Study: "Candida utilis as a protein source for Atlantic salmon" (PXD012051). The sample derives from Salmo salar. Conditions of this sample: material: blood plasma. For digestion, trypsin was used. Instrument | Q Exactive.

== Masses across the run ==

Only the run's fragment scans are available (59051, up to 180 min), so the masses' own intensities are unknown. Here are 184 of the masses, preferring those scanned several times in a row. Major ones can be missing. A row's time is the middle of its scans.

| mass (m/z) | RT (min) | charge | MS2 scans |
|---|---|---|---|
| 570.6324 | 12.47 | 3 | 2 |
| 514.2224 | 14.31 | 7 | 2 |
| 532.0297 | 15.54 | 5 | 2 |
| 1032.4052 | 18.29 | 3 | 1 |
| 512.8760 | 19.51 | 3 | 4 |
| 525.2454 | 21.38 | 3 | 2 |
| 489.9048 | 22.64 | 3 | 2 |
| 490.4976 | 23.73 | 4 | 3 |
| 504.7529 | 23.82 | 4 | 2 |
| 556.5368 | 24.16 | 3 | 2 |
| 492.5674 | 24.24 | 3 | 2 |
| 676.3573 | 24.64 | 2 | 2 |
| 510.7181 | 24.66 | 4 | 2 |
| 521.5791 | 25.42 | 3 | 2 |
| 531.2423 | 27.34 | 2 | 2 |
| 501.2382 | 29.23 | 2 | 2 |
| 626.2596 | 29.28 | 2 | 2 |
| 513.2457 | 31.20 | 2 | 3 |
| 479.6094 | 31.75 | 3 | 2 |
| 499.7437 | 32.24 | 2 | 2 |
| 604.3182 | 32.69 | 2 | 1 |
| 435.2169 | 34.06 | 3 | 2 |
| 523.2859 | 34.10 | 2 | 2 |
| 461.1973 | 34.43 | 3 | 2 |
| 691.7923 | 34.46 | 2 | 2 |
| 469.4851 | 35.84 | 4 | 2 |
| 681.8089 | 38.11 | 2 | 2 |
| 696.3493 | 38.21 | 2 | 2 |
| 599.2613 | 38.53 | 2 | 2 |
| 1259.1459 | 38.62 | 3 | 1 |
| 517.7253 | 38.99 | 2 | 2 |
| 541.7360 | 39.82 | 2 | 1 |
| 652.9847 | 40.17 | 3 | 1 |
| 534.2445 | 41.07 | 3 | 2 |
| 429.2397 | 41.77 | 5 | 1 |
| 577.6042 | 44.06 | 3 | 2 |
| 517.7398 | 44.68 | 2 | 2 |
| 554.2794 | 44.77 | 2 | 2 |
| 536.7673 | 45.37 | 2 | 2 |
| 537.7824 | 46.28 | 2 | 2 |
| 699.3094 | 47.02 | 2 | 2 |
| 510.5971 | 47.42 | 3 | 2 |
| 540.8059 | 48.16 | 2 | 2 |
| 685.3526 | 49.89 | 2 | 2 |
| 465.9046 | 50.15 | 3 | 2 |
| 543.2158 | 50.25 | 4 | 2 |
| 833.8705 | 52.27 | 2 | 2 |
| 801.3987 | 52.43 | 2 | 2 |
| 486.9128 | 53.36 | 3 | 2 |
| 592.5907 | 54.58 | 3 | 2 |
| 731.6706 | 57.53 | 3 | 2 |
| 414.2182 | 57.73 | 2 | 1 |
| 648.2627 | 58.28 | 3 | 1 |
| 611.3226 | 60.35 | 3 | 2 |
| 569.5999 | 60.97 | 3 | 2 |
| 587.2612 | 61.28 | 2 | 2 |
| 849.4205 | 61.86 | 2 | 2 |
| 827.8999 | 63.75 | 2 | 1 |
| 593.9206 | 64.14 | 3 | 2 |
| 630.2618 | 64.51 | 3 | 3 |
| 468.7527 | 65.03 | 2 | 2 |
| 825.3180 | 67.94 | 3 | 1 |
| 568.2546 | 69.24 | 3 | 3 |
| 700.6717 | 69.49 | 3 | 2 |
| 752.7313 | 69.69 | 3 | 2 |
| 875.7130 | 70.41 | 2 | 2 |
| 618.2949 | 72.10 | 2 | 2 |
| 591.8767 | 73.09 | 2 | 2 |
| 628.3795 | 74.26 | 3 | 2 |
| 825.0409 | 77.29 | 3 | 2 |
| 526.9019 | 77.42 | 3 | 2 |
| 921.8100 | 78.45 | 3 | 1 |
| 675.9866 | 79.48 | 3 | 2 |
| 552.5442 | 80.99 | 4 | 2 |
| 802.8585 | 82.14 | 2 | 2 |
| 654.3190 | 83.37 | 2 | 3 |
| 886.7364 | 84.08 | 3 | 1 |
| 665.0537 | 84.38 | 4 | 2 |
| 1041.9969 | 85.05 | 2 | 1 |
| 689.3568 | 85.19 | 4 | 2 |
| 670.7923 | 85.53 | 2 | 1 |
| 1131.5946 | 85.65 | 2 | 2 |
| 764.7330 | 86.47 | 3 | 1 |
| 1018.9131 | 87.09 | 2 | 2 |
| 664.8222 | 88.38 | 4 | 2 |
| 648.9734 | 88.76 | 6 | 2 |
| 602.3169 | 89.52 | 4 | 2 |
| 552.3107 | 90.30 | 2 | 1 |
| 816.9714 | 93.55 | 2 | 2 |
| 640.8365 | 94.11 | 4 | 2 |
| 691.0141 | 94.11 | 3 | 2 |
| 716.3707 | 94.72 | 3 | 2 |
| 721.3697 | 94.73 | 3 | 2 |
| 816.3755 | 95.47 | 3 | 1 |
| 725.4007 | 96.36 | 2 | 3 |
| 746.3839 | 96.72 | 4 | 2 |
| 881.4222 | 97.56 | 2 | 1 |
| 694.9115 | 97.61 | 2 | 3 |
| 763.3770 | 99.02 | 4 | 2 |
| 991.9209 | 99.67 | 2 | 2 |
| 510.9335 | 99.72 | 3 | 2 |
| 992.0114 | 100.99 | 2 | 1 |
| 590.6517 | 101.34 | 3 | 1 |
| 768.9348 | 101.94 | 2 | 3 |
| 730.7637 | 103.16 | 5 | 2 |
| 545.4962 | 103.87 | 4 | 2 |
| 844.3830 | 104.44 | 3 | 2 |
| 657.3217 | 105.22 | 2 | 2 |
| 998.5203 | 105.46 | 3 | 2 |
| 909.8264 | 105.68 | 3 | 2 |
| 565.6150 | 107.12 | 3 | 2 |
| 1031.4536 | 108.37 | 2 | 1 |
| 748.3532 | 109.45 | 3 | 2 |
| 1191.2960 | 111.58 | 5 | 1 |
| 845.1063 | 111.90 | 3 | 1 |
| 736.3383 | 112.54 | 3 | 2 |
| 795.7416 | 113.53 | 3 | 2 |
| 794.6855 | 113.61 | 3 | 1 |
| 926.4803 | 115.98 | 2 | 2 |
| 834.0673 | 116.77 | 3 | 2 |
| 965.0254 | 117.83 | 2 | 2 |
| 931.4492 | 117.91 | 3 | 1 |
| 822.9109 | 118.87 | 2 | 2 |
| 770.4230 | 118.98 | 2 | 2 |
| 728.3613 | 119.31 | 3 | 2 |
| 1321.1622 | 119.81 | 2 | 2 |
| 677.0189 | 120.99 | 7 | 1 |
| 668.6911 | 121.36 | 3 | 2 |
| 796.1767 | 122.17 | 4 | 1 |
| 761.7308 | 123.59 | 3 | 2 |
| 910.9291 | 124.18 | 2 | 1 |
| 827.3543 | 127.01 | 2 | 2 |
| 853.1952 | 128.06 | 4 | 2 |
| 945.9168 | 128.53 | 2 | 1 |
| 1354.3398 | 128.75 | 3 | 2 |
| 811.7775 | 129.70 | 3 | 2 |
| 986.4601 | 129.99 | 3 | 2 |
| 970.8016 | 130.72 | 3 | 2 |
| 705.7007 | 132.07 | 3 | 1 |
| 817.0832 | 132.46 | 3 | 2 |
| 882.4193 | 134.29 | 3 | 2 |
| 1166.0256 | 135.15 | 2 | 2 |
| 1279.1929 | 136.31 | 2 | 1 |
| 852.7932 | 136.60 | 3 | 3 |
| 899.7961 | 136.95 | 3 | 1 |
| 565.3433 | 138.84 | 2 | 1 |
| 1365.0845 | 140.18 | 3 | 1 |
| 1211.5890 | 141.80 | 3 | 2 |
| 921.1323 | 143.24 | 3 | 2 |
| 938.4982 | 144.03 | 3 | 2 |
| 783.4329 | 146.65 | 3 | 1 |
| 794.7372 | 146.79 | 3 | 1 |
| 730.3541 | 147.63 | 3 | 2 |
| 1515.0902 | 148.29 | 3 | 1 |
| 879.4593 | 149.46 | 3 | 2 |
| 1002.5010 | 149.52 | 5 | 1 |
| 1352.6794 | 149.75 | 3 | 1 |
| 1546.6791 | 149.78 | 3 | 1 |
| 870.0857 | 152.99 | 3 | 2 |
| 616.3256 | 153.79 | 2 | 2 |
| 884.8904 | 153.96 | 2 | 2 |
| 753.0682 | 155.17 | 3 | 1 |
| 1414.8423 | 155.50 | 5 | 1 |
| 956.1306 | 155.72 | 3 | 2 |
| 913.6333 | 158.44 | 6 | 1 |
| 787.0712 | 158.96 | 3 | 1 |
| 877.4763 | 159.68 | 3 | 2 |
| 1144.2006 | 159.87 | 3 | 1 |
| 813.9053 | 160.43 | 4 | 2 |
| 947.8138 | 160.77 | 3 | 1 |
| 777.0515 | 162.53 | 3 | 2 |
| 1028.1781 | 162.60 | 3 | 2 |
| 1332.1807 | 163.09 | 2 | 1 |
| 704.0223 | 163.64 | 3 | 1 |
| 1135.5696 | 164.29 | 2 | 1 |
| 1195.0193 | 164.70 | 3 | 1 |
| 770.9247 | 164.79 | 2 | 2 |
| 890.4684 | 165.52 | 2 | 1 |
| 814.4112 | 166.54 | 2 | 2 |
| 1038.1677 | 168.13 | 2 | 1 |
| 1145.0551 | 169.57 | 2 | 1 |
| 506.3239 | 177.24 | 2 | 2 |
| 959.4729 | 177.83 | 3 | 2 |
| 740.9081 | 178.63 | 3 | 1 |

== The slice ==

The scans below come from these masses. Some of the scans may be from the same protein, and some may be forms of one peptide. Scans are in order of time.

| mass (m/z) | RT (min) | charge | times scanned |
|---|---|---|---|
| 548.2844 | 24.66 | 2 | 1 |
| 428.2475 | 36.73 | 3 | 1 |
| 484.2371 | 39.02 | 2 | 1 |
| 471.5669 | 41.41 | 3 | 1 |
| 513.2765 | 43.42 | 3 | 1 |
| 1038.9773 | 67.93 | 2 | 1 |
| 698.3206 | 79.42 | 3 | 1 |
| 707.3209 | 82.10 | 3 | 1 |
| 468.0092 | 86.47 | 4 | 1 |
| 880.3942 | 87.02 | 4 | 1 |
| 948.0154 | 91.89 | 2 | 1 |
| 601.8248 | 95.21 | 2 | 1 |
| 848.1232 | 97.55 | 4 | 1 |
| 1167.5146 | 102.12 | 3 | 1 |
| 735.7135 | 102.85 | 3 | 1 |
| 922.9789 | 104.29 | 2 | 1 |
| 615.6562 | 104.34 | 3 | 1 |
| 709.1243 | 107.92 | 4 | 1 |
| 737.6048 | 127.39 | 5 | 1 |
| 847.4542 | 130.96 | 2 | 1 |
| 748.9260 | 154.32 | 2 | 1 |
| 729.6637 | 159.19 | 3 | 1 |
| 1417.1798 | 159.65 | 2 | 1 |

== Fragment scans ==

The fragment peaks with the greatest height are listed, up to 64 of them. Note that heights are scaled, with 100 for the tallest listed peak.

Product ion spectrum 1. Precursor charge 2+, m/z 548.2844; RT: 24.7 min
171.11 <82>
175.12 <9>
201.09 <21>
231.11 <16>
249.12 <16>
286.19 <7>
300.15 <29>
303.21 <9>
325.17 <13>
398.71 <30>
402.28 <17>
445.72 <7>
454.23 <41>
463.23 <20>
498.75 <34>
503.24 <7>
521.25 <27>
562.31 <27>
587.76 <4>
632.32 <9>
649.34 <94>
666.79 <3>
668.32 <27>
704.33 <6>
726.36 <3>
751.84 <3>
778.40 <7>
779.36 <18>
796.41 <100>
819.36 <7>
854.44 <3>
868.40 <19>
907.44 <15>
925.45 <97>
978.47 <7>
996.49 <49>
Matches:
1) VAEFSC[Carbamidomethyl]VRK: 99%
Source protein: Serotransferrin-1 (tf1, P80426) (or a close relative)
Assignments:
171.11 → b_2
201.09 → internal-AE
286.19 → y_2-NH3
300.15 → b_3
303.21 → y_2
325.17 → y_5 2+
398.71 → y_6 2+
402.28 → y_3
454.23 → y_7-H2O 2+
463.23 → y_7 2+
498.75 → y_8 2+
503.24 → internal-SC[Carbamidomethyl]VR
562.31 → y_4
632.32 → y_5-NH3
649.34 → y_5
778.40 → y_6-H2O
796.41 → y_6
907.44 → y_7-H2O
925.45 → y_7
978.47 → y_8-H2O
996.49 → y_8

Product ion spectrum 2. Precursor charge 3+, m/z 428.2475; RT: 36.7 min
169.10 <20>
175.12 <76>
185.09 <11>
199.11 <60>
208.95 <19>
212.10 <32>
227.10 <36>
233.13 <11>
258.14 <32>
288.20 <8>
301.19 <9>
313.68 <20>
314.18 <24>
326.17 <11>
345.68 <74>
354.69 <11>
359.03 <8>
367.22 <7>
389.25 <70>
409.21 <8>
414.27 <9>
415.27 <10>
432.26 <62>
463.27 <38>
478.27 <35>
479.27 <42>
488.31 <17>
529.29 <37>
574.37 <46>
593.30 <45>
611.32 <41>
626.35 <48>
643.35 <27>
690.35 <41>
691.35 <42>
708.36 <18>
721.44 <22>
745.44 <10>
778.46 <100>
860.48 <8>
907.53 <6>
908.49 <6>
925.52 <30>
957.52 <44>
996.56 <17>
Matches:
1) KGTAFGFK[Carbamidomethyl]TLR: 90%
Source protein: Serotransferrin-1 (tf1, P80426) (or a close relative)
Assignments:
169.10 → b_2-NH3
175.12 → y_1
288.20 → y_2
389.25 → y_3
463.27 → y_7 2+
574.37 → y_4
721.44 → y_5
778.46 → y_6
908.49 → y_7-NH3
925.52 → y_7
996.56 → y_8

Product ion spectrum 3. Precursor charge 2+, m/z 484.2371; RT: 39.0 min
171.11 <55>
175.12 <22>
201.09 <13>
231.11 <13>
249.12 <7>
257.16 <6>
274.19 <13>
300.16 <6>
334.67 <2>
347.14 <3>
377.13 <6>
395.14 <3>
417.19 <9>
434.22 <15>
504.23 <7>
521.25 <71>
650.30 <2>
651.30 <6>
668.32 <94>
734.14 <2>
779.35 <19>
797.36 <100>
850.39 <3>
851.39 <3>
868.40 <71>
Against scan 1, this peptide measures about 128.09 Da lighter. Shared peaks include that scan's b_2 and b_3. Shifted by that mass: scan 1's y_2 to 175.12 (y_1 here), y_3 to 274.19 (y_2 here), y_4 to 434.22 (y_3 here), y_5 to 521.25 (y_4 here), y_6 to 668.32 (y_5 here).
Matches:
1) VAEFSC[Carbamidomethyl]VR: 99%
Source protein: Serotransferrin-1 (tf1, P80426) (or a close relative)
Assignments:
171.11 → b_2
175.12 → y_1
201.09 → internal-AE
257.16 → y_2-NH3
274.19 → y_2
300.16 → b_3
334.67 → y_5 2+
347.14 → internal-SC[Carbamidomethyl]V
377.13 → internal-FSC[Carbamidomethyl]-H2O
395.14 → internal-FSC[Carbamidomethyl]
417.19 → y_3-NH3
434.22 → y_3
504.23 → y_4-NH3
521.25 → y_4
650.30 → y_5-H2O
668.32 → y_5
779.35 → y_6-H2O
797.36 → y_6
850.39 → y_7-H2O
868.40 → y_7

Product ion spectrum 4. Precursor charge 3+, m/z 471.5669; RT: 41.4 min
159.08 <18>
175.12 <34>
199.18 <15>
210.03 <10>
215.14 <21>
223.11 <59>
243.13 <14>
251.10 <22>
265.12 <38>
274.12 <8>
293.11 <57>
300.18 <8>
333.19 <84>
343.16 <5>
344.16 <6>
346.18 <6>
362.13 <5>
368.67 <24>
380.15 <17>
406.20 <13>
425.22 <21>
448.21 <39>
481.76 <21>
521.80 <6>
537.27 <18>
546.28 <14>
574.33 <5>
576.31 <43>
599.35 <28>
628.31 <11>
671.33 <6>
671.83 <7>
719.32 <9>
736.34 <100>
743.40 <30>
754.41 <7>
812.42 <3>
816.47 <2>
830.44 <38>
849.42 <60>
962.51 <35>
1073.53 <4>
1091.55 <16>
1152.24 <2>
Matches:
1) ASYELLC[Carbamidomethyl]KDGTR: 99%
Source protein: Serotransferrin-1 (tf1, P80426) (or a close relative)
Assignments:
159.08 → b_2
175.12 → y_1
215.14 → internal-EL-CO
223.11 → internal-SY-CO
243.13 → internal-EL
251.10 → internal-SY
265.12 → internal-YE-CO
274.12 → internal-LC[Carbamidomethyl]
293.11 → internal-YE
333.19 → y_3
362.13 → internal-SYE-H2O
368.67 → y_6 2+
380.15 → internal-SYE
406.20 → internal-YEL
425.22 → y_7 2+
448.21 → y_4
481.76 → y_8 2+
537.27 → y_9-H2O 2+
546.28 → y_9 2+
576.31 → y_5
671.33 → y_11 2+
671.83 → y_11 2+ iso1
719.32 → y_6-NH3
736.34 → y_6
849.42 → y_7
962.51 → y_8
1073.53 → y_9-H2O
1091.55 → y_9

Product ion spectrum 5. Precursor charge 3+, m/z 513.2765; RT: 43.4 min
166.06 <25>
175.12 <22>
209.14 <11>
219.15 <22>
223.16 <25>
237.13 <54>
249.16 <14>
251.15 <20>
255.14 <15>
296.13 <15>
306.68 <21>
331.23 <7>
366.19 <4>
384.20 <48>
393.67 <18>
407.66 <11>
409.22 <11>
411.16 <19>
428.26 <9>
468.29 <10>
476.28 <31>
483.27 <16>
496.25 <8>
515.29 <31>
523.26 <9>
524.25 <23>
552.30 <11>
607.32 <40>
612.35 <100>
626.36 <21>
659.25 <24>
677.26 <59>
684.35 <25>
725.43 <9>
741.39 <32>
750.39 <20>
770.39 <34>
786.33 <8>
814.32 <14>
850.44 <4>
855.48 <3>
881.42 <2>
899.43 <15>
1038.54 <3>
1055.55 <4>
Matches:
1) VHFVSNIDGTHIAK: 99%
Source protein: Glucose-6-phosphate isomerase (LOC106587569, A0A1S3PV75)
Assignments:
209.14 → a_2
237.13 → b_2
296.13 → internal-GTH
331.23 → y_3
366.19 → b_3-H2O
384.20 → b_3
409.22 → internal-GTHI
411.16 → internal-DGTH
468.29 → y_4
483.27 → b_4
552.30 → b_5-H2O
626.36 → y_6
684.35 → b_6
741.39 → y_7
1055.55 → y_10

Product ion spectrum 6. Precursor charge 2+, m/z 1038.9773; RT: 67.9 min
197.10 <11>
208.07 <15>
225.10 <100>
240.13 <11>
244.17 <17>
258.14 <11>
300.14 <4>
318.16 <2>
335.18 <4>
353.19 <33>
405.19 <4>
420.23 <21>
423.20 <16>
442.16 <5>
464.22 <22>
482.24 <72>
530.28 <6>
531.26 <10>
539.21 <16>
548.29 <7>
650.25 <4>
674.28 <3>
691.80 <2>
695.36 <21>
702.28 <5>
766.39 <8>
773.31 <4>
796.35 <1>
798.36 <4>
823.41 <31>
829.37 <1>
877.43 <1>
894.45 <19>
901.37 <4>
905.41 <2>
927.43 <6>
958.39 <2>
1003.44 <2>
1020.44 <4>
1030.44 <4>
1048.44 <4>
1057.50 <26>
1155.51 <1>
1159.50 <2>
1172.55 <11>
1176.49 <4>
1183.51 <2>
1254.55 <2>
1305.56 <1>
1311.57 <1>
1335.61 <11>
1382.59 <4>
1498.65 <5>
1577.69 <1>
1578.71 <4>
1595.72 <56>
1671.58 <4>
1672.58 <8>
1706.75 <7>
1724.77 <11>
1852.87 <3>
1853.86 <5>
Matches:
1) SHKEPYYDYAGAFQC[Carbamidomethyl]LK: 99%
Source protein: Serotransferrin-1 (tf1, P80426) (or a close relative)
Assignments:
197.10 → a_2
225.10 → b_2
240.13 → internal-KE-H2O
258.14 → internal-KE
335.18 → b_3-H2O
353.19 → b_3
420.23 → y_3
442.16 → internal-YYD
464.22 → b_4-H2O
482.24 → b_4
530.28 → y_4-H2O
531.26 → y_4-NH3
539.21 → internal-PYYD
548.29 → y_4
691.80 → b_12 2+
695.36 → y_5
702.28 → internal-PYYDY
766.39 → y_6
773.31 → internal-PYYDYA
798.36 → y_13 2+
823.41 → y_7
829.37 → b_14 2+
877.43 → y_8-NH3
894.45 → y_8
905.41 → b_7
1020.44 → b_8
1057.50 → y_9
1155.51 → y_10-NH3
1172.55 → y_10
1183.51 → b_9
1254.55 → b_10
1311.57 → b_11
1335.61 → y_11
1382.59 → b_12
1498.65 → y_12
1577.69 → y_13-H2O
1578.71 → y_13-NH3
1595.72 → y_13
1706.75 → y_14-H2O
1724.77 → y_14
1852.87 → y_15
1853.86 → y_15 iso1

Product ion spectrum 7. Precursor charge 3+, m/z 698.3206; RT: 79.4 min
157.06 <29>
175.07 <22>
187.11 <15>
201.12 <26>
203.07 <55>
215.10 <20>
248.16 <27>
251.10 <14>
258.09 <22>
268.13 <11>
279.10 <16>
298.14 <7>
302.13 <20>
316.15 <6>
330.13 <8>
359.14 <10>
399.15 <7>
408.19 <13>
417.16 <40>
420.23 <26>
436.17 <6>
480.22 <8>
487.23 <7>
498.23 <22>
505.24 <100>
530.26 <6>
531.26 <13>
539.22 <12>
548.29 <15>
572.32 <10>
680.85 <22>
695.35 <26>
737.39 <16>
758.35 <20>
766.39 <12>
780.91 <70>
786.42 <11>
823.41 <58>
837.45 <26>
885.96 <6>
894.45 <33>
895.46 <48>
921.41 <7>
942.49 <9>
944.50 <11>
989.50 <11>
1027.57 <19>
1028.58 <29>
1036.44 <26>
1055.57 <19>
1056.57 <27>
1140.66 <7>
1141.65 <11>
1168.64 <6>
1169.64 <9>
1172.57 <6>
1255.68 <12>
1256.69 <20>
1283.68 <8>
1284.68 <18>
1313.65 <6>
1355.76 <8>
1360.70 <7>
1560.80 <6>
Relative to scan 6, the neutral mass is about 16.00 Da heavier. Shared peaks include that scan's y_3, y_4, y_5, y_6, y_7 and y_8. Shifted by that mass: that scan's b_4 to 498.23, b_7 to 921.41, b_8 to 1036.44.
Matches:
1) SH[Oxidation]KEPYYDYAGAFQC[Carbamidomethyl]LK: 60%
Source protein: Serotransferrin-1 (tf1, P80426) (or a close relative), if the peptide is right
Assignments:
420.23 → y_3
436.17 → internal-FQC[Carbamidomethyl]
480.22 → b_4-H2O
498.23 → b_4
531.26 → y_4-NH3
539.22 → internal-PYYD
548.29 → y_4
695.35 → y_5
758.35 → b_6
766.39 → y_6
823.41 → y_7
894.45 → y_8
921.41 → b_7
1036.44 → b_8

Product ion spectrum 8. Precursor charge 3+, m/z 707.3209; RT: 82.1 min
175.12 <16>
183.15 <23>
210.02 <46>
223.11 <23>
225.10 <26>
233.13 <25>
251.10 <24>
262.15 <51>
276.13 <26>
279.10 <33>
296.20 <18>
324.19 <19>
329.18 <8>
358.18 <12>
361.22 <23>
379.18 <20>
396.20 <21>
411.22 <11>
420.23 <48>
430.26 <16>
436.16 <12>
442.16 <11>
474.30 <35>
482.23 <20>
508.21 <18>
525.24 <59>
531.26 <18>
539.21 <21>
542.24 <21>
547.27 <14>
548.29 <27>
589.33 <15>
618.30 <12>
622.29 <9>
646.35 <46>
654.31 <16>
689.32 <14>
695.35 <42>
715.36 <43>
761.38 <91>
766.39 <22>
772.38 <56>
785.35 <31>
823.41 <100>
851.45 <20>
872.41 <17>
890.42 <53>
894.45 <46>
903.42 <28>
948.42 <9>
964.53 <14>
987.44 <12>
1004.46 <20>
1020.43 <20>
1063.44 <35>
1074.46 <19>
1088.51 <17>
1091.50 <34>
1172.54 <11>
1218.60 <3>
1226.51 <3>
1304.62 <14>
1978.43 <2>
Compared with scan 6, this peptide measures about 43.00 Da heavier. The peaks in common include that scan's b_2, y_3, y_4, y_5, y_6, y_7, y_8 and y_10. Shifted by that mass: scan 6's b_3 to 396.20, b_4 to 525.24, b_7 to 948.42, b_8 to 1063.44, b_9 to 1226.51.
Matches:
1) SHK[Carbamyl]EPYYDYAGAFQC[Carbamidomethyl]LK: 85%
Source protein: Serotransferrin-1 (tf1, P80426) (or a close relative)
Assignments:
225.10 → b_2
276.13 → internal-GAF
396.20 → b_3
420.23 → y_3
436.16 → internal-FQC[Carbamidomethyl]
442.16 → internal-YYD
508.21 → b_4-NH3
525.24 → b_4
531.26 → y_4-NH3
539.21 → internal-PYYD
548.29 → y_4
622.29 → b_5
695.35 → y_5
766.39 → y_6
785.35 → b_6
823.41 → y_7
894.45 → y_8
948.42 → b_7
1063.44 → b_8
1172.54 → y_10
1226.51 → b_9

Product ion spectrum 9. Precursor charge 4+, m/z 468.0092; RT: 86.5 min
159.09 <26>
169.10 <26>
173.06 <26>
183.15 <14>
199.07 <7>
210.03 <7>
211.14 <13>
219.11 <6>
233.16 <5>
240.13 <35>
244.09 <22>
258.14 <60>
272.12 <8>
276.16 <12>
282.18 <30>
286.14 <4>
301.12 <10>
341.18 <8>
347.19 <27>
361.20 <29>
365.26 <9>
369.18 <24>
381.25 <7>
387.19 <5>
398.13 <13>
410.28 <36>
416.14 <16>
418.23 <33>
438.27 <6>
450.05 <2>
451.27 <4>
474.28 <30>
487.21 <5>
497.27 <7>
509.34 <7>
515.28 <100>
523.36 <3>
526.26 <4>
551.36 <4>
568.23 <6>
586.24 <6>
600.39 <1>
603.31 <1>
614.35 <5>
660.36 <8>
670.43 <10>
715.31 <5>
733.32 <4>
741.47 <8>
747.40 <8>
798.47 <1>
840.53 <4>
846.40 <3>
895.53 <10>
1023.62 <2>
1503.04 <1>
Matches:
1) DGAGDVAFIKPLAVPAAEK: 99%
Source protein: Serotransferrin-1 (tf1, P80426) (or a close relative)
Assignments:
169.10 → internal-PA
173.06 → b_2
183.15 → internal-PL-CO
211.14 → internal-PL
219.11 → internal-AF
240.13 → internal-PAA
244.09 → b_3
258.14 → y_5 2+
272.12 → internal-GDV
276.16 → y_2
282.18 → internal-PLA
286.14 → internal-DVA
301.12 → b_4
347.19 → y_3
369.18 → internal-PAAE
381.25 → internal-PLAV
398.13 → b_5-H2O
410.28 → internal-KPLA
416.14 → b_5
418.23 → y_4
497.27 → y_5-H2O
515.28 → y_5
568.23 → b_7-H2O
586.24 → b_7
614.35 → y_6
715.31 → b_8-H2O
733.32 → b_8
798.47 → y_8
846.40 → b_9
895.53 → y_9
1023.62 → y_10

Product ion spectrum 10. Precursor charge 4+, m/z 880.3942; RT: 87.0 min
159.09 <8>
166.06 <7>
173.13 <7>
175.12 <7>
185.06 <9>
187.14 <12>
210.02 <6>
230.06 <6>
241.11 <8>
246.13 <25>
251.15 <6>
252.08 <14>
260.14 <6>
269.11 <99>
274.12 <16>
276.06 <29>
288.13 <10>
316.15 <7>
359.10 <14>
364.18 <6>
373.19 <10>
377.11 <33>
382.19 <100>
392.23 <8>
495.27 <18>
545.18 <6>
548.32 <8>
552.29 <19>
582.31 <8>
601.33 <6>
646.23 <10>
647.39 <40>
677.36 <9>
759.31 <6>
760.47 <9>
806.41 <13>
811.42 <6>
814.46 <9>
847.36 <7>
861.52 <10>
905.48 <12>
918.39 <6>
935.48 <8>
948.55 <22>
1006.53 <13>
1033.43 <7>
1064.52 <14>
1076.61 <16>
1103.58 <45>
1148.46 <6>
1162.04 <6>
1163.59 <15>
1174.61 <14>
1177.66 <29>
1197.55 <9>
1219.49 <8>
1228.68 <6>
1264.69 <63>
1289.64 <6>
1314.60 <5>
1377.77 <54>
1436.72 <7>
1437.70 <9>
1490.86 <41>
Matches:
1) C[Carbamidomethyl]DTWTINSFADGESKIDC[Carbamidomethyl]Q[Deamidated]DAPTVEEC[Carbamidomethyl]IKK: 55%
2) C[Carbamidomethyl]DTWTINSFADGESKIDC[Carbamidomethyl]QDAPTVEEC[Carbamidomethyl]IKK via the M+1 peak: 25%
Source protein: a variant or close relative of Serotransferrin-1 (tf1, P80426)
Assignments (first sequence):
159.09 → immonium W
276.06 → b_2
359.10 → b_3-H2O
377.11 → b_3
545.18 → b_4-H2O
548.32 → y_4
552.29 → y_9 2+
646.23 → b_5-H2O
677.36 → y_5
759.31 → b_6-H2O
806.41 → y_6
847.36 → y_14 2+
905.48 → y_7
1006.53 → y_8
1103.58 → y_9
1174.61 → y_10
1197.55 → y_21 2+
1289.64 → y_11
1314.60 → y_23 2+

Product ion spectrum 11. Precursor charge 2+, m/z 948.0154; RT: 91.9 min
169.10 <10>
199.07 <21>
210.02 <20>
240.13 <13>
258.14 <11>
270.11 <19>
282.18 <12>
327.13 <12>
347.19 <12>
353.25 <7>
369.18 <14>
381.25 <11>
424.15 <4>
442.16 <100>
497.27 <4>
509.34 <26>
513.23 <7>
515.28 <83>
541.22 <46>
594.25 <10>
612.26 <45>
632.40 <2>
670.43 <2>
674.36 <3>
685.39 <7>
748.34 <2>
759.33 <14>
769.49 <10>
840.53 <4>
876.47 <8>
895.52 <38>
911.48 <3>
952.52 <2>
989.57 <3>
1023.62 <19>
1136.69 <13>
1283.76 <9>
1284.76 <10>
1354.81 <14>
Against scan 9, this peptide measures about 26.01 Da heavier. Shared peaks include scan 9's y_3, y_5, y_9 and y_10. Moved by the same mass: scan 9's b_2 to 199.07, b_3 to 270.11, b_4 to 327.13, b_5 to 442.16, b_7 to 612.26.
Matches:
1) [Delta:H(2)C(2)]-DGAGDVAFIKPLAVPAAEK: 90%
Source protein: Serotransferrin-1 (tf1, P80426) (or a close relative)
Assignments:
169.10 → internal-PA
199.07 → b_2
240.13 → internal-PAA
258.14 → y_2-H2O
270.11 → b_3
282.18 → internal-PLA
327.13 → b_4
347.19 → y_3
369.18 → internal-PAAE
381.25 → internal-PLAV
424.15 → b_5-H2O
442.16 → b_5
497.27 → y_5-H2O
513.23 → a_6
515.28 → y_5
541.22 → b_6
594.25 → b_7-H2O
612.26 → b_7
685.39 → y_7
759.33 → b_8
895.52 → y_9
1023.62 → y_10
1136.69 → y_11
1283.76 → y_12
1284.76 → y_12 iso1
1354.81 → y_13

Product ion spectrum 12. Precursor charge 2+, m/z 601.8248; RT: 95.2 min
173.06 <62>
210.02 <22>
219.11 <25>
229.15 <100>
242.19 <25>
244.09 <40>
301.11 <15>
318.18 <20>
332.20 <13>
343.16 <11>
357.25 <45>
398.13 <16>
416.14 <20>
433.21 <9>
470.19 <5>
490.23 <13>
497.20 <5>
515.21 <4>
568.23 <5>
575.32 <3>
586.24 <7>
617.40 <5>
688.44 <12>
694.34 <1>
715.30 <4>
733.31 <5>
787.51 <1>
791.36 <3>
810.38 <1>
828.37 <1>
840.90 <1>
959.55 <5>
Against scan 9, the neutral mass is about 666.37 Da lighter. The peaks in common include scan 9's b_2, b_3, b_4, b_5, b_7 and b_8. Shifted by that mass: that scan's y_9 to 229.15 (y_2 here), y_10 to 357.25 (y_3 here).
Matches:
1) DGAGDVAFIKPL: 99%
Source protein: Serotransferrin-1 (tf1, P80426) (or a close relative)
Assignments:
173.06 → b_2
219.11 → internal-AF
229.15 → y_2
242.19 → internal-IK
244.09 → b_3
301.11 → b_4
318.18 → internal-VAF
332.20 → internal-AFI
343.16 → internal-AGDV
357.25 → y_3
398.13 → b_5-H2O
416.14 → b_5
433.21 → internal-DVAF
497.20 → b_6-H2O
515.21 → b_6
568.23 → b_7-H2O
586.24 → b_7
617.40 → y_5
688.44 → y_6
715.30 → b_8-H2O
733.31 → b_8
787.51 → y_7
959.55 → y_9

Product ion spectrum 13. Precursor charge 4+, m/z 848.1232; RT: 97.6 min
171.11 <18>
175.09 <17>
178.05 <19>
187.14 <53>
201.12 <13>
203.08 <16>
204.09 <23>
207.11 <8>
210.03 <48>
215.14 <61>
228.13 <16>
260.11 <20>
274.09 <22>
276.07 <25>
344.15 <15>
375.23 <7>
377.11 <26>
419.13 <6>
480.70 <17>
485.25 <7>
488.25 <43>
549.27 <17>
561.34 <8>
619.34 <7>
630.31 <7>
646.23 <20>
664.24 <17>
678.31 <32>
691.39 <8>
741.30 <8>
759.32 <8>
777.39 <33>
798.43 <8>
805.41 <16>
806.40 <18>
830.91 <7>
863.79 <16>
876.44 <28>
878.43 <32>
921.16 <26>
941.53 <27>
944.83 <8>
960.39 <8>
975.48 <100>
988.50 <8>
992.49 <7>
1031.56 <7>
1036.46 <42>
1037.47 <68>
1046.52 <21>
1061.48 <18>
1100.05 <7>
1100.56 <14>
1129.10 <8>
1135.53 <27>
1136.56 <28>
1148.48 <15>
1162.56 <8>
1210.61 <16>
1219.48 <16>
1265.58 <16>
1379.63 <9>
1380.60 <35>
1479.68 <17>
Matches:
1) C[Carbamidomethyl]DTWTINSFADGESKIDC[Carbamidomethyl]QDAPTVEEC[Carbamidomethyl]IK: 90%
Source protein: a variant or close relative of Serotransferrin-1 (tf1, P80426)
Assignments:
276.07 → b_2
377.11 → b_3
419.13 → internal-EEC[Carbamidomethyl]
488.25 → y_8 2+
549.27 → y_4
646.23 → b_5-H2O
664.24 → b_5
678.31 → y_5
759.32 → b_6-H2O
878.43 → y_7
960.39 → b_8-H2O
975.48 → y_8
1046.52 → y_9

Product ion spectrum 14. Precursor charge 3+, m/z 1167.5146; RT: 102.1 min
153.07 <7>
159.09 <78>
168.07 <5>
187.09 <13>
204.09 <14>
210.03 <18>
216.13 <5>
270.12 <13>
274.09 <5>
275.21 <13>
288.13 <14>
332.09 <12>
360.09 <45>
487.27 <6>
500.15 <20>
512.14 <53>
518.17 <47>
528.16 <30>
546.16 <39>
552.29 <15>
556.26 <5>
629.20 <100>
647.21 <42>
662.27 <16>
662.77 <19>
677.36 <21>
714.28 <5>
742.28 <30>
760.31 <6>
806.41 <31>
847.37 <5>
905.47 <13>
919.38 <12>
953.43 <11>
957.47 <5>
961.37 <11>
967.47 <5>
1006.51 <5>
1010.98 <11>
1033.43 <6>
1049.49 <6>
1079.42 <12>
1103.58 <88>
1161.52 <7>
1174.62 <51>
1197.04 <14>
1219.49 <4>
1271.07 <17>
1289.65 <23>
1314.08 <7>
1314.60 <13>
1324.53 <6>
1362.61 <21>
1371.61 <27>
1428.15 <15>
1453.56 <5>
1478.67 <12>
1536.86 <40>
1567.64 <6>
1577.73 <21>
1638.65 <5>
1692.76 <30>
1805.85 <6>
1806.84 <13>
Matches:
1) C[Pyro-carbamidomethyl]DTWTINSFADGESKIDC[Carbamidomethyl]QDAPTVEEC[Carbamidomethyl]IKK: 70%
Source protein: a variant or close relative of Serotransferrin-1 (tf1, P80426), if the peptide is right
Assignments:
159.09 → immonium W
216.13 → internal-SK
270.12 → internal-TW-H2O
275.21 → y_2
288.13 → internal-TW
332.09 → a_3
360.09 → b_3
518.17 → a_4
528.16 → b_4-H2O
546.16 → b_4
552.29 → y_9 2+
556.26 → internal-PTVEE
629.20 → b_5-H2O
647.21 → b_5
677.36 → y_5
742.28 → b_6-H2O
760.31 → b_6
806.41 → y_6
905.47 → y_7
961.37 → b_8
967.47 → y_16 2+
1006.51 → y_8
1010.98 → y_17 2+
1033.43 → b_18-H2O 2+
1103.58 → y_9
1161.52 → y_20 2+
1174.62 → y_10
1197.04 → y_21 2+
1289.65 → y_11
1314.08 → y_23 2+
1362.61 → y_24-NH3 2+
1577.73 → y_13
1692.76 → y_14
1805.85 → y_15

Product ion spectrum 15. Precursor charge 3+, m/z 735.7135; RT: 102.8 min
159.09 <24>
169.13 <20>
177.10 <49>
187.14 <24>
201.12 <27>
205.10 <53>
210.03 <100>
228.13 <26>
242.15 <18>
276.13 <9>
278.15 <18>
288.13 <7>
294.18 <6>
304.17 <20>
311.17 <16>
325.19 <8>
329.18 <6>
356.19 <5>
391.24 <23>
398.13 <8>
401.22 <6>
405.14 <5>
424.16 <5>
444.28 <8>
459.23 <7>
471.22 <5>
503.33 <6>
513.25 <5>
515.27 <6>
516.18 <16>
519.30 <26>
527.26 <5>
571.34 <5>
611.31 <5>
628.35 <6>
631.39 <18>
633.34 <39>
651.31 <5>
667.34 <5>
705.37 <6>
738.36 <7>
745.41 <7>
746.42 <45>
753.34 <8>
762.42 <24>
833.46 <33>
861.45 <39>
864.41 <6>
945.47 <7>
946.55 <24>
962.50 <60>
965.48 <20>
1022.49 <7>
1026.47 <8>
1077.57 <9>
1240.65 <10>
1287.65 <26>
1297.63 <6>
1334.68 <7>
Matches:
1) FQDFLGKEYMIAMQSLRK: 99%
Source protein: a variant or close relative of Serotransferrin-1 (tf1, P80426)
Assignments:
276.13 → b_2
503.33 → y_4
631.39 → y_5
651.31 → b_5
745.41 → y_6-NH3
762.42 → y_6
833.46 → y_7
946.55 → y_8
965.48 → b_8
1077.57 → y_9
1240.65 → y_10

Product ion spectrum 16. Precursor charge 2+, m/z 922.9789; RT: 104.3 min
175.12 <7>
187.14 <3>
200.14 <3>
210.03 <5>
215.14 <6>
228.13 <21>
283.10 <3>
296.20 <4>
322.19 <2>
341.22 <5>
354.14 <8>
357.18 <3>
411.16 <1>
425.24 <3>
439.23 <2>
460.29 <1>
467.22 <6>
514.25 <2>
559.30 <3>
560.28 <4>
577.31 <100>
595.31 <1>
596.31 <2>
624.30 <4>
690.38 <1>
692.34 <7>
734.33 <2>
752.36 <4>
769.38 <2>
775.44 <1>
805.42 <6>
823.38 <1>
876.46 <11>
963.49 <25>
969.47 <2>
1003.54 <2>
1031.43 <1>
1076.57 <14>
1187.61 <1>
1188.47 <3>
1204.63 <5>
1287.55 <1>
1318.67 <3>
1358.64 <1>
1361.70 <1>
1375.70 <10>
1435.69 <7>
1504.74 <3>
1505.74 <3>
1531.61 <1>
Matches:
1) LNLEGNQLSALDPSAFR: 99%
Source protein: Leucine-rich alpha-2-glycoprotein isoform X1 (LOC106571173, A0A1S3M888)
Assignments:
175.12 → y_1
200.14 → a_2
228.13 → b_2
322.19 → y_2
341.22 → b_3
357.18 → internal-NLE
559.30 → y_5-H2O
560.28 → y_5-NH3
577.31 → y_5
624.30 → b_6-NH3
692.34 → y_6
752.36 → b_7-NH3
769.38 → b_7
805.42 → y_7
876.46 → y_8
963.49 → y_9
1076.57 → y_10
1187.61 → y_11-NH3
1204.63 → y_11
1318.67 → y_12
1375.70 → y_13
1504.74 → y_14
1505.74 → b_15-H2O

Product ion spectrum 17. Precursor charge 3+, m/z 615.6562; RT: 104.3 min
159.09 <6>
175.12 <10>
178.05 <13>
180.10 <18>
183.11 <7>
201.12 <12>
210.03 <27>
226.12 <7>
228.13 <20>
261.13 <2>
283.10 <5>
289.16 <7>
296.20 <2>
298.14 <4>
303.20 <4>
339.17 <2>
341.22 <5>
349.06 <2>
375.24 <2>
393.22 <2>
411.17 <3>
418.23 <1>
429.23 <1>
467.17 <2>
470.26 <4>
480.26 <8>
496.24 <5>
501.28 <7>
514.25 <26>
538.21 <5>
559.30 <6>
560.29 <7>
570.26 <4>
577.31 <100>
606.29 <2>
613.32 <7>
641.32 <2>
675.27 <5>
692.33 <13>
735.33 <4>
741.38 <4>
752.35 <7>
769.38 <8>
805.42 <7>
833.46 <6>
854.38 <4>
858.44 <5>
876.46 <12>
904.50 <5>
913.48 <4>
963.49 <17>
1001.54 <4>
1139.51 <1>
Same neutral mass as scan 16, in a different charge state and at about the same time. Shared peaks include that scan's b_3, b_7, y_1, y_5, y_6, y_7, y_8 and y_9.
Matches:
1) LNLEGNQLSALDPSAFR: 99%
Source protein: Leucine-rich alpha-2-glycoprotein isoform X1 (LOC106571173, A0A1S3M888)
Assignments:
175.12 → y_1
183.11 → internal-LS-H2O
201.12 → internal-LS
228.13 → b_2
289.16 → y_5 2+
341.22 → b_3
393.22 → y_3
470.26 → b_4
480.26 → y_4
559.30 → y_5-H2O
577.31 → y_5
641.32 → b_6
692.33 → y_6
752.35 → b_7-NH3
769.38 → b_7
805.42 → y_7
876.46 → y_8
963.49 → y_9

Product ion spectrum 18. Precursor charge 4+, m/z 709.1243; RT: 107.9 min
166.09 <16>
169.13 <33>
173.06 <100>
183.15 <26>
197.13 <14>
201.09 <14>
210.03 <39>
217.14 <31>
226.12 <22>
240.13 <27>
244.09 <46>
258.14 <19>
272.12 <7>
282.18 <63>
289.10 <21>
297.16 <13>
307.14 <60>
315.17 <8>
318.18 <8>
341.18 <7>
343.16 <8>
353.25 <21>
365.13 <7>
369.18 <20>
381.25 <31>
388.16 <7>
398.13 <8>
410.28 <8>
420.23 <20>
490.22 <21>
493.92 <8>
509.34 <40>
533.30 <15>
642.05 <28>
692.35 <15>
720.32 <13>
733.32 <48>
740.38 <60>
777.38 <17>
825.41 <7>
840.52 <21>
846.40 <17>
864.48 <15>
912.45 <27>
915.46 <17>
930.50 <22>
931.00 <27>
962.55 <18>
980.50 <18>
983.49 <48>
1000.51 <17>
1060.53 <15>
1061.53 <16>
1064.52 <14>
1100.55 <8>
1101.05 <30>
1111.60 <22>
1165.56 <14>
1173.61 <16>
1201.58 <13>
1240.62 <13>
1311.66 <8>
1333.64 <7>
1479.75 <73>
Relative to scan 9, this peptide measures about 964.46 Da heavier. Recurring here: that scan's b_2, b_3, b_8 and b_9. Shifted by that mass, divided by the ion's charge: that scan's y_2 to 1240.62 (y_10 here), y_3 to 1311.66 (y_11 here), y_5 to 1479.75 (y_13 here), y_5 2+ to 740.38 (y_13 2+ here).
Matches:
1) DGAGDVAFIKPLAVPAAEKASYELLC[Carbamidomethyl]K: 99%
Source protein: Serotransferrin-1 (tf1, P80426) (or a close relative)
Assignments:
169.13 → internal-VP-CO
173.06 → b_2
197.13 → internal-VP
201.09 → internal-AE
240.13 → internal-PAA
244.09 → b_3
258.14 → internal-EK
272.12 → internal-GDV
282.18 → internal-PLA
307.14 → y_2
318.18 → internal-VAF
343.16 → internal-AGDV
369.18 → internal-PAAE
381.25 → internal-PLAV
398.13 → b_5-H2O
410.28 → internal-KPLA
420.23 → y_3
493.92 → y_13 3+
533.30 → y_4
733.32 → b_8
740.38 → y_13 2+
825.41 → y_6
846.40 → b_9
912.45 → y_7
930.50 → y_17 2+
931.00 → y_17 2+ iso1
983.49 → y_8
1240.62 → y_10
1311.66 → y_11
1479.75 → y_13

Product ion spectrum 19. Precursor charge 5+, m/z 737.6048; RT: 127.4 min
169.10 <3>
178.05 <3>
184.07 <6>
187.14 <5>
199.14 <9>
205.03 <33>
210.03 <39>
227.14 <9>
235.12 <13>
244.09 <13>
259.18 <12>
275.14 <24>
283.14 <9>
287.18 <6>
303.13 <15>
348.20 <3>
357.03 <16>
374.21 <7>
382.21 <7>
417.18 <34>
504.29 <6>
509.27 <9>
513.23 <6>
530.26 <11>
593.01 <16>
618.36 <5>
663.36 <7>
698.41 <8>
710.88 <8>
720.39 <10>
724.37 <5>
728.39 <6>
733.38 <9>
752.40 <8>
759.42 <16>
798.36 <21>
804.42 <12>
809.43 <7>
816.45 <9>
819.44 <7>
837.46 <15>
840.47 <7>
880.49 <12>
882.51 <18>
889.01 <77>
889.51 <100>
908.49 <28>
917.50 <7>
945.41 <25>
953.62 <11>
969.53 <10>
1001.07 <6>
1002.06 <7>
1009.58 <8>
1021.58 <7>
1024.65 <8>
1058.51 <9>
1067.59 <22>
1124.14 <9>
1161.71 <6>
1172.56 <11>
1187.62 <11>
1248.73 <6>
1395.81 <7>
Matches:
1) GVPHLFSVALSDNTLDQLPANVFSHAPLRDLVLK: 90%
Source protein: Leucine-rich alpha-2-glycoprotein isoform X1 (LOC106571173, A0A1S3M888)
Assignments:
283.14 → internal-PAN
348.20 → internal-PHL
382.21 → internal-PANV
504.29 → b_5
593.01 → y_16 3+
698.41 → y_12 2+
710.88 → b_14-H2O 2+
720.39 → b_7-H2O
819.44 → b_8-H2O
837.46 → b_8
840.47 → y_15 2+
880.49 → y_16-NH3 2+
889.01 → y_16 2+
889.51 → y_16 2+ iso1
908.49 → b_9
953.62 → y_8
1001.07 → y_18-NH3 2+
1009.58 → y_18 2+
1021.58 → b_10
1024.65 → y_9
1161.71 → y_10
1248.73 → y_11
1395.81 → y_12

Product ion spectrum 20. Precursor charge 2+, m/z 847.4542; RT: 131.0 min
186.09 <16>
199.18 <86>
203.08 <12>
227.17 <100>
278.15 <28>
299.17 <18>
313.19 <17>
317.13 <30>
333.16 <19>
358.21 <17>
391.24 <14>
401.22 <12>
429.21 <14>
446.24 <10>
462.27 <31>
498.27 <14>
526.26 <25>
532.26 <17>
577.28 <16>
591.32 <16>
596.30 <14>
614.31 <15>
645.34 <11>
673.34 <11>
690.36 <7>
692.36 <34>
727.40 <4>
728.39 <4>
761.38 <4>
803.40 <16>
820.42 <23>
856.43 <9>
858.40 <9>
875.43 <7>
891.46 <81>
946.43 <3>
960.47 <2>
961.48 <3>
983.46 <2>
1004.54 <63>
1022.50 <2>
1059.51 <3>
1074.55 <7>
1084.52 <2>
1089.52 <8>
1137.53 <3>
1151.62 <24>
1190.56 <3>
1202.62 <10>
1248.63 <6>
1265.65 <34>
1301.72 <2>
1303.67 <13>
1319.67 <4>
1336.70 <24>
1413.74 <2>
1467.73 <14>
Matches:
1) ILMANFLAQTEALMK: 99%
Source protein: Glucose-6-phosphate isomerase (LOC106587569, A0A1S3PV75)
Assignments:
186.09 → internal-AN
199.18 → a_2
203.08 → internal-MA
227.17 → b_2
278.15 → y_2
317.13 → internal-MAN
333.16 → internal-ANF
358.21 → b_3
391.24 → y_3
446.24 → y_8 2+
462.27 → y_4
526.26 → b_5-NH3
591.32 → y_5
673.34 → b_6-NH3
690.36 → b_6
692.36 → y_6
803.40 → y_7-NH3
820.42 → y_7
891.46 → y_8
1004.54 → y_9
1248.63 → y_11-NH3
1265.65 → y_11
1303.67 → b_12
1319.67 → y_12-NH3
1336.70 → y_12
1467.73 → y_13

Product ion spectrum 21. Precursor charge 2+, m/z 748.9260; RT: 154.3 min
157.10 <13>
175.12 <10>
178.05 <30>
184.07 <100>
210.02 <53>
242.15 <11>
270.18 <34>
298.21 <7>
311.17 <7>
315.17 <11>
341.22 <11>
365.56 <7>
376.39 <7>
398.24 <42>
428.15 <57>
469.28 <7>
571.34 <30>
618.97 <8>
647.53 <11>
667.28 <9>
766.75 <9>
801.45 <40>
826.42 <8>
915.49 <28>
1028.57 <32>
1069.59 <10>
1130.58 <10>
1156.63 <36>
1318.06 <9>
Matches:
1) [Carbamyl]-LLAGALNPLSSLER: 90%
Source protein: Leucine-rich alpha-2-glycoprotein isoform X1 (LOC106571173, A0A1S3M888)
Assignments:
157.10 → b_1
175.12 → y_1
242.15 → internal-LAG
270.18 → b_2
341.22 → b_3
398.24 → b_4
469.28 → b_5
801.45 → y_7
915.49 → y_8
1028.57 → y_9
1156.63 → y_11

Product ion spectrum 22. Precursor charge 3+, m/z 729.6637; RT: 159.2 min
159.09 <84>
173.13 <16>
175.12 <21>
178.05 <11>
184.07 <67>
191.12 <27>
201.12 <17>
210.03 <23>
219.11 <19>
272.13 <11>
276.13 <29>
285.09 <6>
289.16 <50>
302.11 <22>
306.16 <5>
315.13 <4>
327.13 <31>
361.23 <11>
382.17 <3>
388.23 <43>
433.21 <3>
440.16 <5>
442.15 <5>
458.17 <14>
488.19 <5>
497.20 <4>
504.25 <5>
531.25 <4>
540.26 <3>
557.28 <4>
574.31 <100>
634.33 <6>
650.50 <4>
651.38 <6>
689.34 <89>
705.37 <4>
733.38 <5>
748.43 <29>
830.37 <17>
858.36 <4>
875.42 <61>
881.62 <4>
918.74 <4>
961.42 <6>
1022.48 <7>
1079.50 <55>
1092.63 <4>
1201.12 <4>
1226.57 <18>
Matches:
1) AFGIDPDNMFGFWDWVGGR: 99%
Source protein: Glucose-6-phosphate isomerase (LOC106587569, A0A1S3PV75)
Assignments:
159.09 → immonium W
175.12 → y_1
191.12 → a_2
219.11 → b_2
272.13 → y_3-NH3
276.13 → b_3
289.16 → y_3
302.11 → internal-WD
327.13 → internal-PDN
388.23 → y_4
433.21 → internal-FGID
442.15 → internal-DPDN
458.17 → internal-PDNM
488.19 → internal-WDW
504.25 → b_5
531.25 → y_9-H2O 2+
540.26 → y_9 2+
574.31 → y_5
689.34 → y_6
830.37 → b_8
875.42 → y_7
1022.48 → y_8
1079.50 → y_9
1226.57 → y_10

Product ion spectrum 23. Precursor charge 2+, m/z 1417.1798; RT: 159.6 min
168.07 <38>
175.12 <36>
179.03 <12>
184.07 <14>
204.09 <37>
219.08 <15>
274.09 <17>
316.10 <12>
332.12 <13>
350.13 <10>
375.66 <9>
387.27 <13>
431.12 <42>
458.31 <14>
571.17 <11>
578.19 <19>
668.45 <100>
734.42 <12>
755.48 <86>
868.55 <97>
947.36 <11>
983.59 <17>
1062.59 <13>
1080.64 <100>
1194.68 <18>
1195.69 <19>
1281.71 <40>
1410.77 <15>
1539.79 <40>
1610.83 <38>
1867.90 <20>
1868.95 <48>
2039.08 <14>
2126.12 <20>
Matches:
1) DMDSFISAVEQAEESNPDLSPLALVR: 99%
Source protein: N-acetylmuramoyl-L-alanine amidase (LOC106564993, A0A1S3L7S4)
Assignments:
175.12 → y_1
219.08 → a_2
332.12 → internal-DSF-H2O
350.13 → internal-DSF
387.27 → y_3
431.12 → b_4-H2O
458.31 → y_4
578.19 → b_5-H2O
668.45 → y_6
755.48 → y_7
868.55 → y_8
983.59 → y_9
1080.64 → y_10
1194.68 → y_11
1195.69 → y_11 iso1
1281.71 → y_12
1410.77 → y_13
1539.79 → y_14
1610.83 → y_15

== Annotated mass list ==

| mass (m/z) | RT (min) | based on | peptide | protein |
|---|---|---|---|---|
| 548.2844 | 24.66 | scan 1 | VAEFSC[Carbamidomethyl]VRK | tf1 (or a close relative) |
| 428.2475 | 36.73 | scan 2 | KGTAFGFK[Carbamidomethyl]TLR | tf1 (or a close relative) |
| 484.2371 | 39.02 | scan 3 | VAEFSC[Carbamidomethyl]VR | tf1 (or a close relative) |
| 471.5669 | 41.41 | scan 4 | ASYELLC[Carbamidomethyl]KDGTR | tf1 (or a close relative) |
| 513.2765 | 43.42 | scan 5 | VHFVSNIDGTHIAK | Glucose-6-phosphate isomerase (A0A1S3PV75) |
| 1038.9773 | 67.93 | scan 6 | SHKEPYYDYAGAFQC[Carbamidomethyl]LK | tf1 (or a close relative) |
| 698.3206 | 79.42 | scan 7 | SH[Oxidation]KEPYYDYAGAFQC[Carbamidomethyl]LK (uncertain) | tf1 (or a close relative), if the peptide is right |
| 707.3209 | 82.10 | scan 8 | SHK[Carbamyl]EPYYDYAGAFQC[Carbamidomethyl]LK | tf1 (or a close relative) |
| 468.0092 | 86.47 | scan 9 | DGAGDVAFIKPLAVPAAEK | tf1 (or a close relative) |
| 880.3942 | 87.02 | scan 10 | C[Carbamidomethyl]DTWTINSFADGESKIDC[Carbamidomethyl]Q[Deamidated]DAPTVEEC[Carbamidomethyl]IKK (uncertain) | a variant or close relative of tf1 |
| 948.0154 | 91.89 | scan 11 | [Delta:H(2)C(2)]-DGAGDVAFIKPLAVPAAEK | tf1 (or a close relative) |
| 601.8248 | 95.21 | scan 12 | DGAGDVAFIKPL | tf1 (or a close relative) |
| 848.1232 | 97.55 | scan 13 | C[Carbamidomethyl]DTWTINSFADGESKIDC[Carbamidomethyl]QDAPTVEEC[Carbamidomethyl]IK | a variant or close relative of tf1 |
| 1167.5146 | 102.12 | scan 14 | C[Pyro-carbamidomethyl]DTWTINSFADGESKIDC[Carbamidomethyl]QDAPTVEEC[Carbamidomethyl]IKK (uncertain) | a variant or close relative of tf1, if the peptide is right |
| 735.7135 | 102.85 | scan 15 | FQDFLGKEYMIAMQSLRK | a variant or close relative of tf1 |
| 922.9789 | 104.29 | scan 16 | LNLEGNQLSALDPSAFR | Leucine-rich alpha-2-glycoprotein isoform X1 (A0A1S3M888) |
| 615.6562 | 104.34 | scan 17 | LNLEGNQLSALDPSAFR | Leucine-rich alpha-2-glycoprotein isoform X1 (A0A1S3M888) |
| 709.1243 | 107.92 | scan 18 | DGAGDVAFIKPLAVPAAEKASYELLC[Carbamidomethyl]K | tf1 (or a close relative) |
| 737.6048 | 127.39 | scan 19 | GVPHLFSVALSDNTLDQLPANVFSHAPLRDLVLK | Leucine-rich alpha-2-glycoprotein isoform X1 (A0A1S3M888) |
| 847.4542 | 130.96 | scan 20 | ILMANFLAQTEALMK | Glucose-6-phosphate isomerase (A0A1S3PV75) |
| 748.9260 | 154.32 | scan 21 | [Carbamyl]-LLAGALNPLSSLER | Leucine-rich alpha-2-glycoprotein isoform X1 (A0A1S3M888) |
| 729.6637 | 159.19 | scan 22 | AFGIDPDNMFGFWDWVGGR | Glucose-6-phosphate isomerase (A0A1S3PV75) |
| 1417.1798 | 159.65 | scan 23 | DMDSFISAVEQAEESNPDLSPLALVR | N-acetylmuramoyl-L-alanine amidase (A0A1S3L7S4) |

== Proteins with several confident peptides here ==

- Scans 1, 2, 3, 4, 6, 8, 9, 10, 11, 12, 13, 15 and 18: 11 peptides of Serotransferrin-1 (tf1, P80426) or of its close relatives. Scans 7 and 14 may belong here too.
- Scans 5, 20 and 22: 3 peptides of Glucose-6-phosphate isomerase (LOC106587569, A0A1S3PV75). These scans cover residues 180-193, 254-272 and 423-437 of its 553 residues.
- Scans 16, 17, 19 and 21: 3 peptides of Leucine-rich alpha-2-glycoprotein isoform X1 (LOC106571173, A0A1S3M888). These scans cover residues 146-179 and 234-264 of its 381 residues.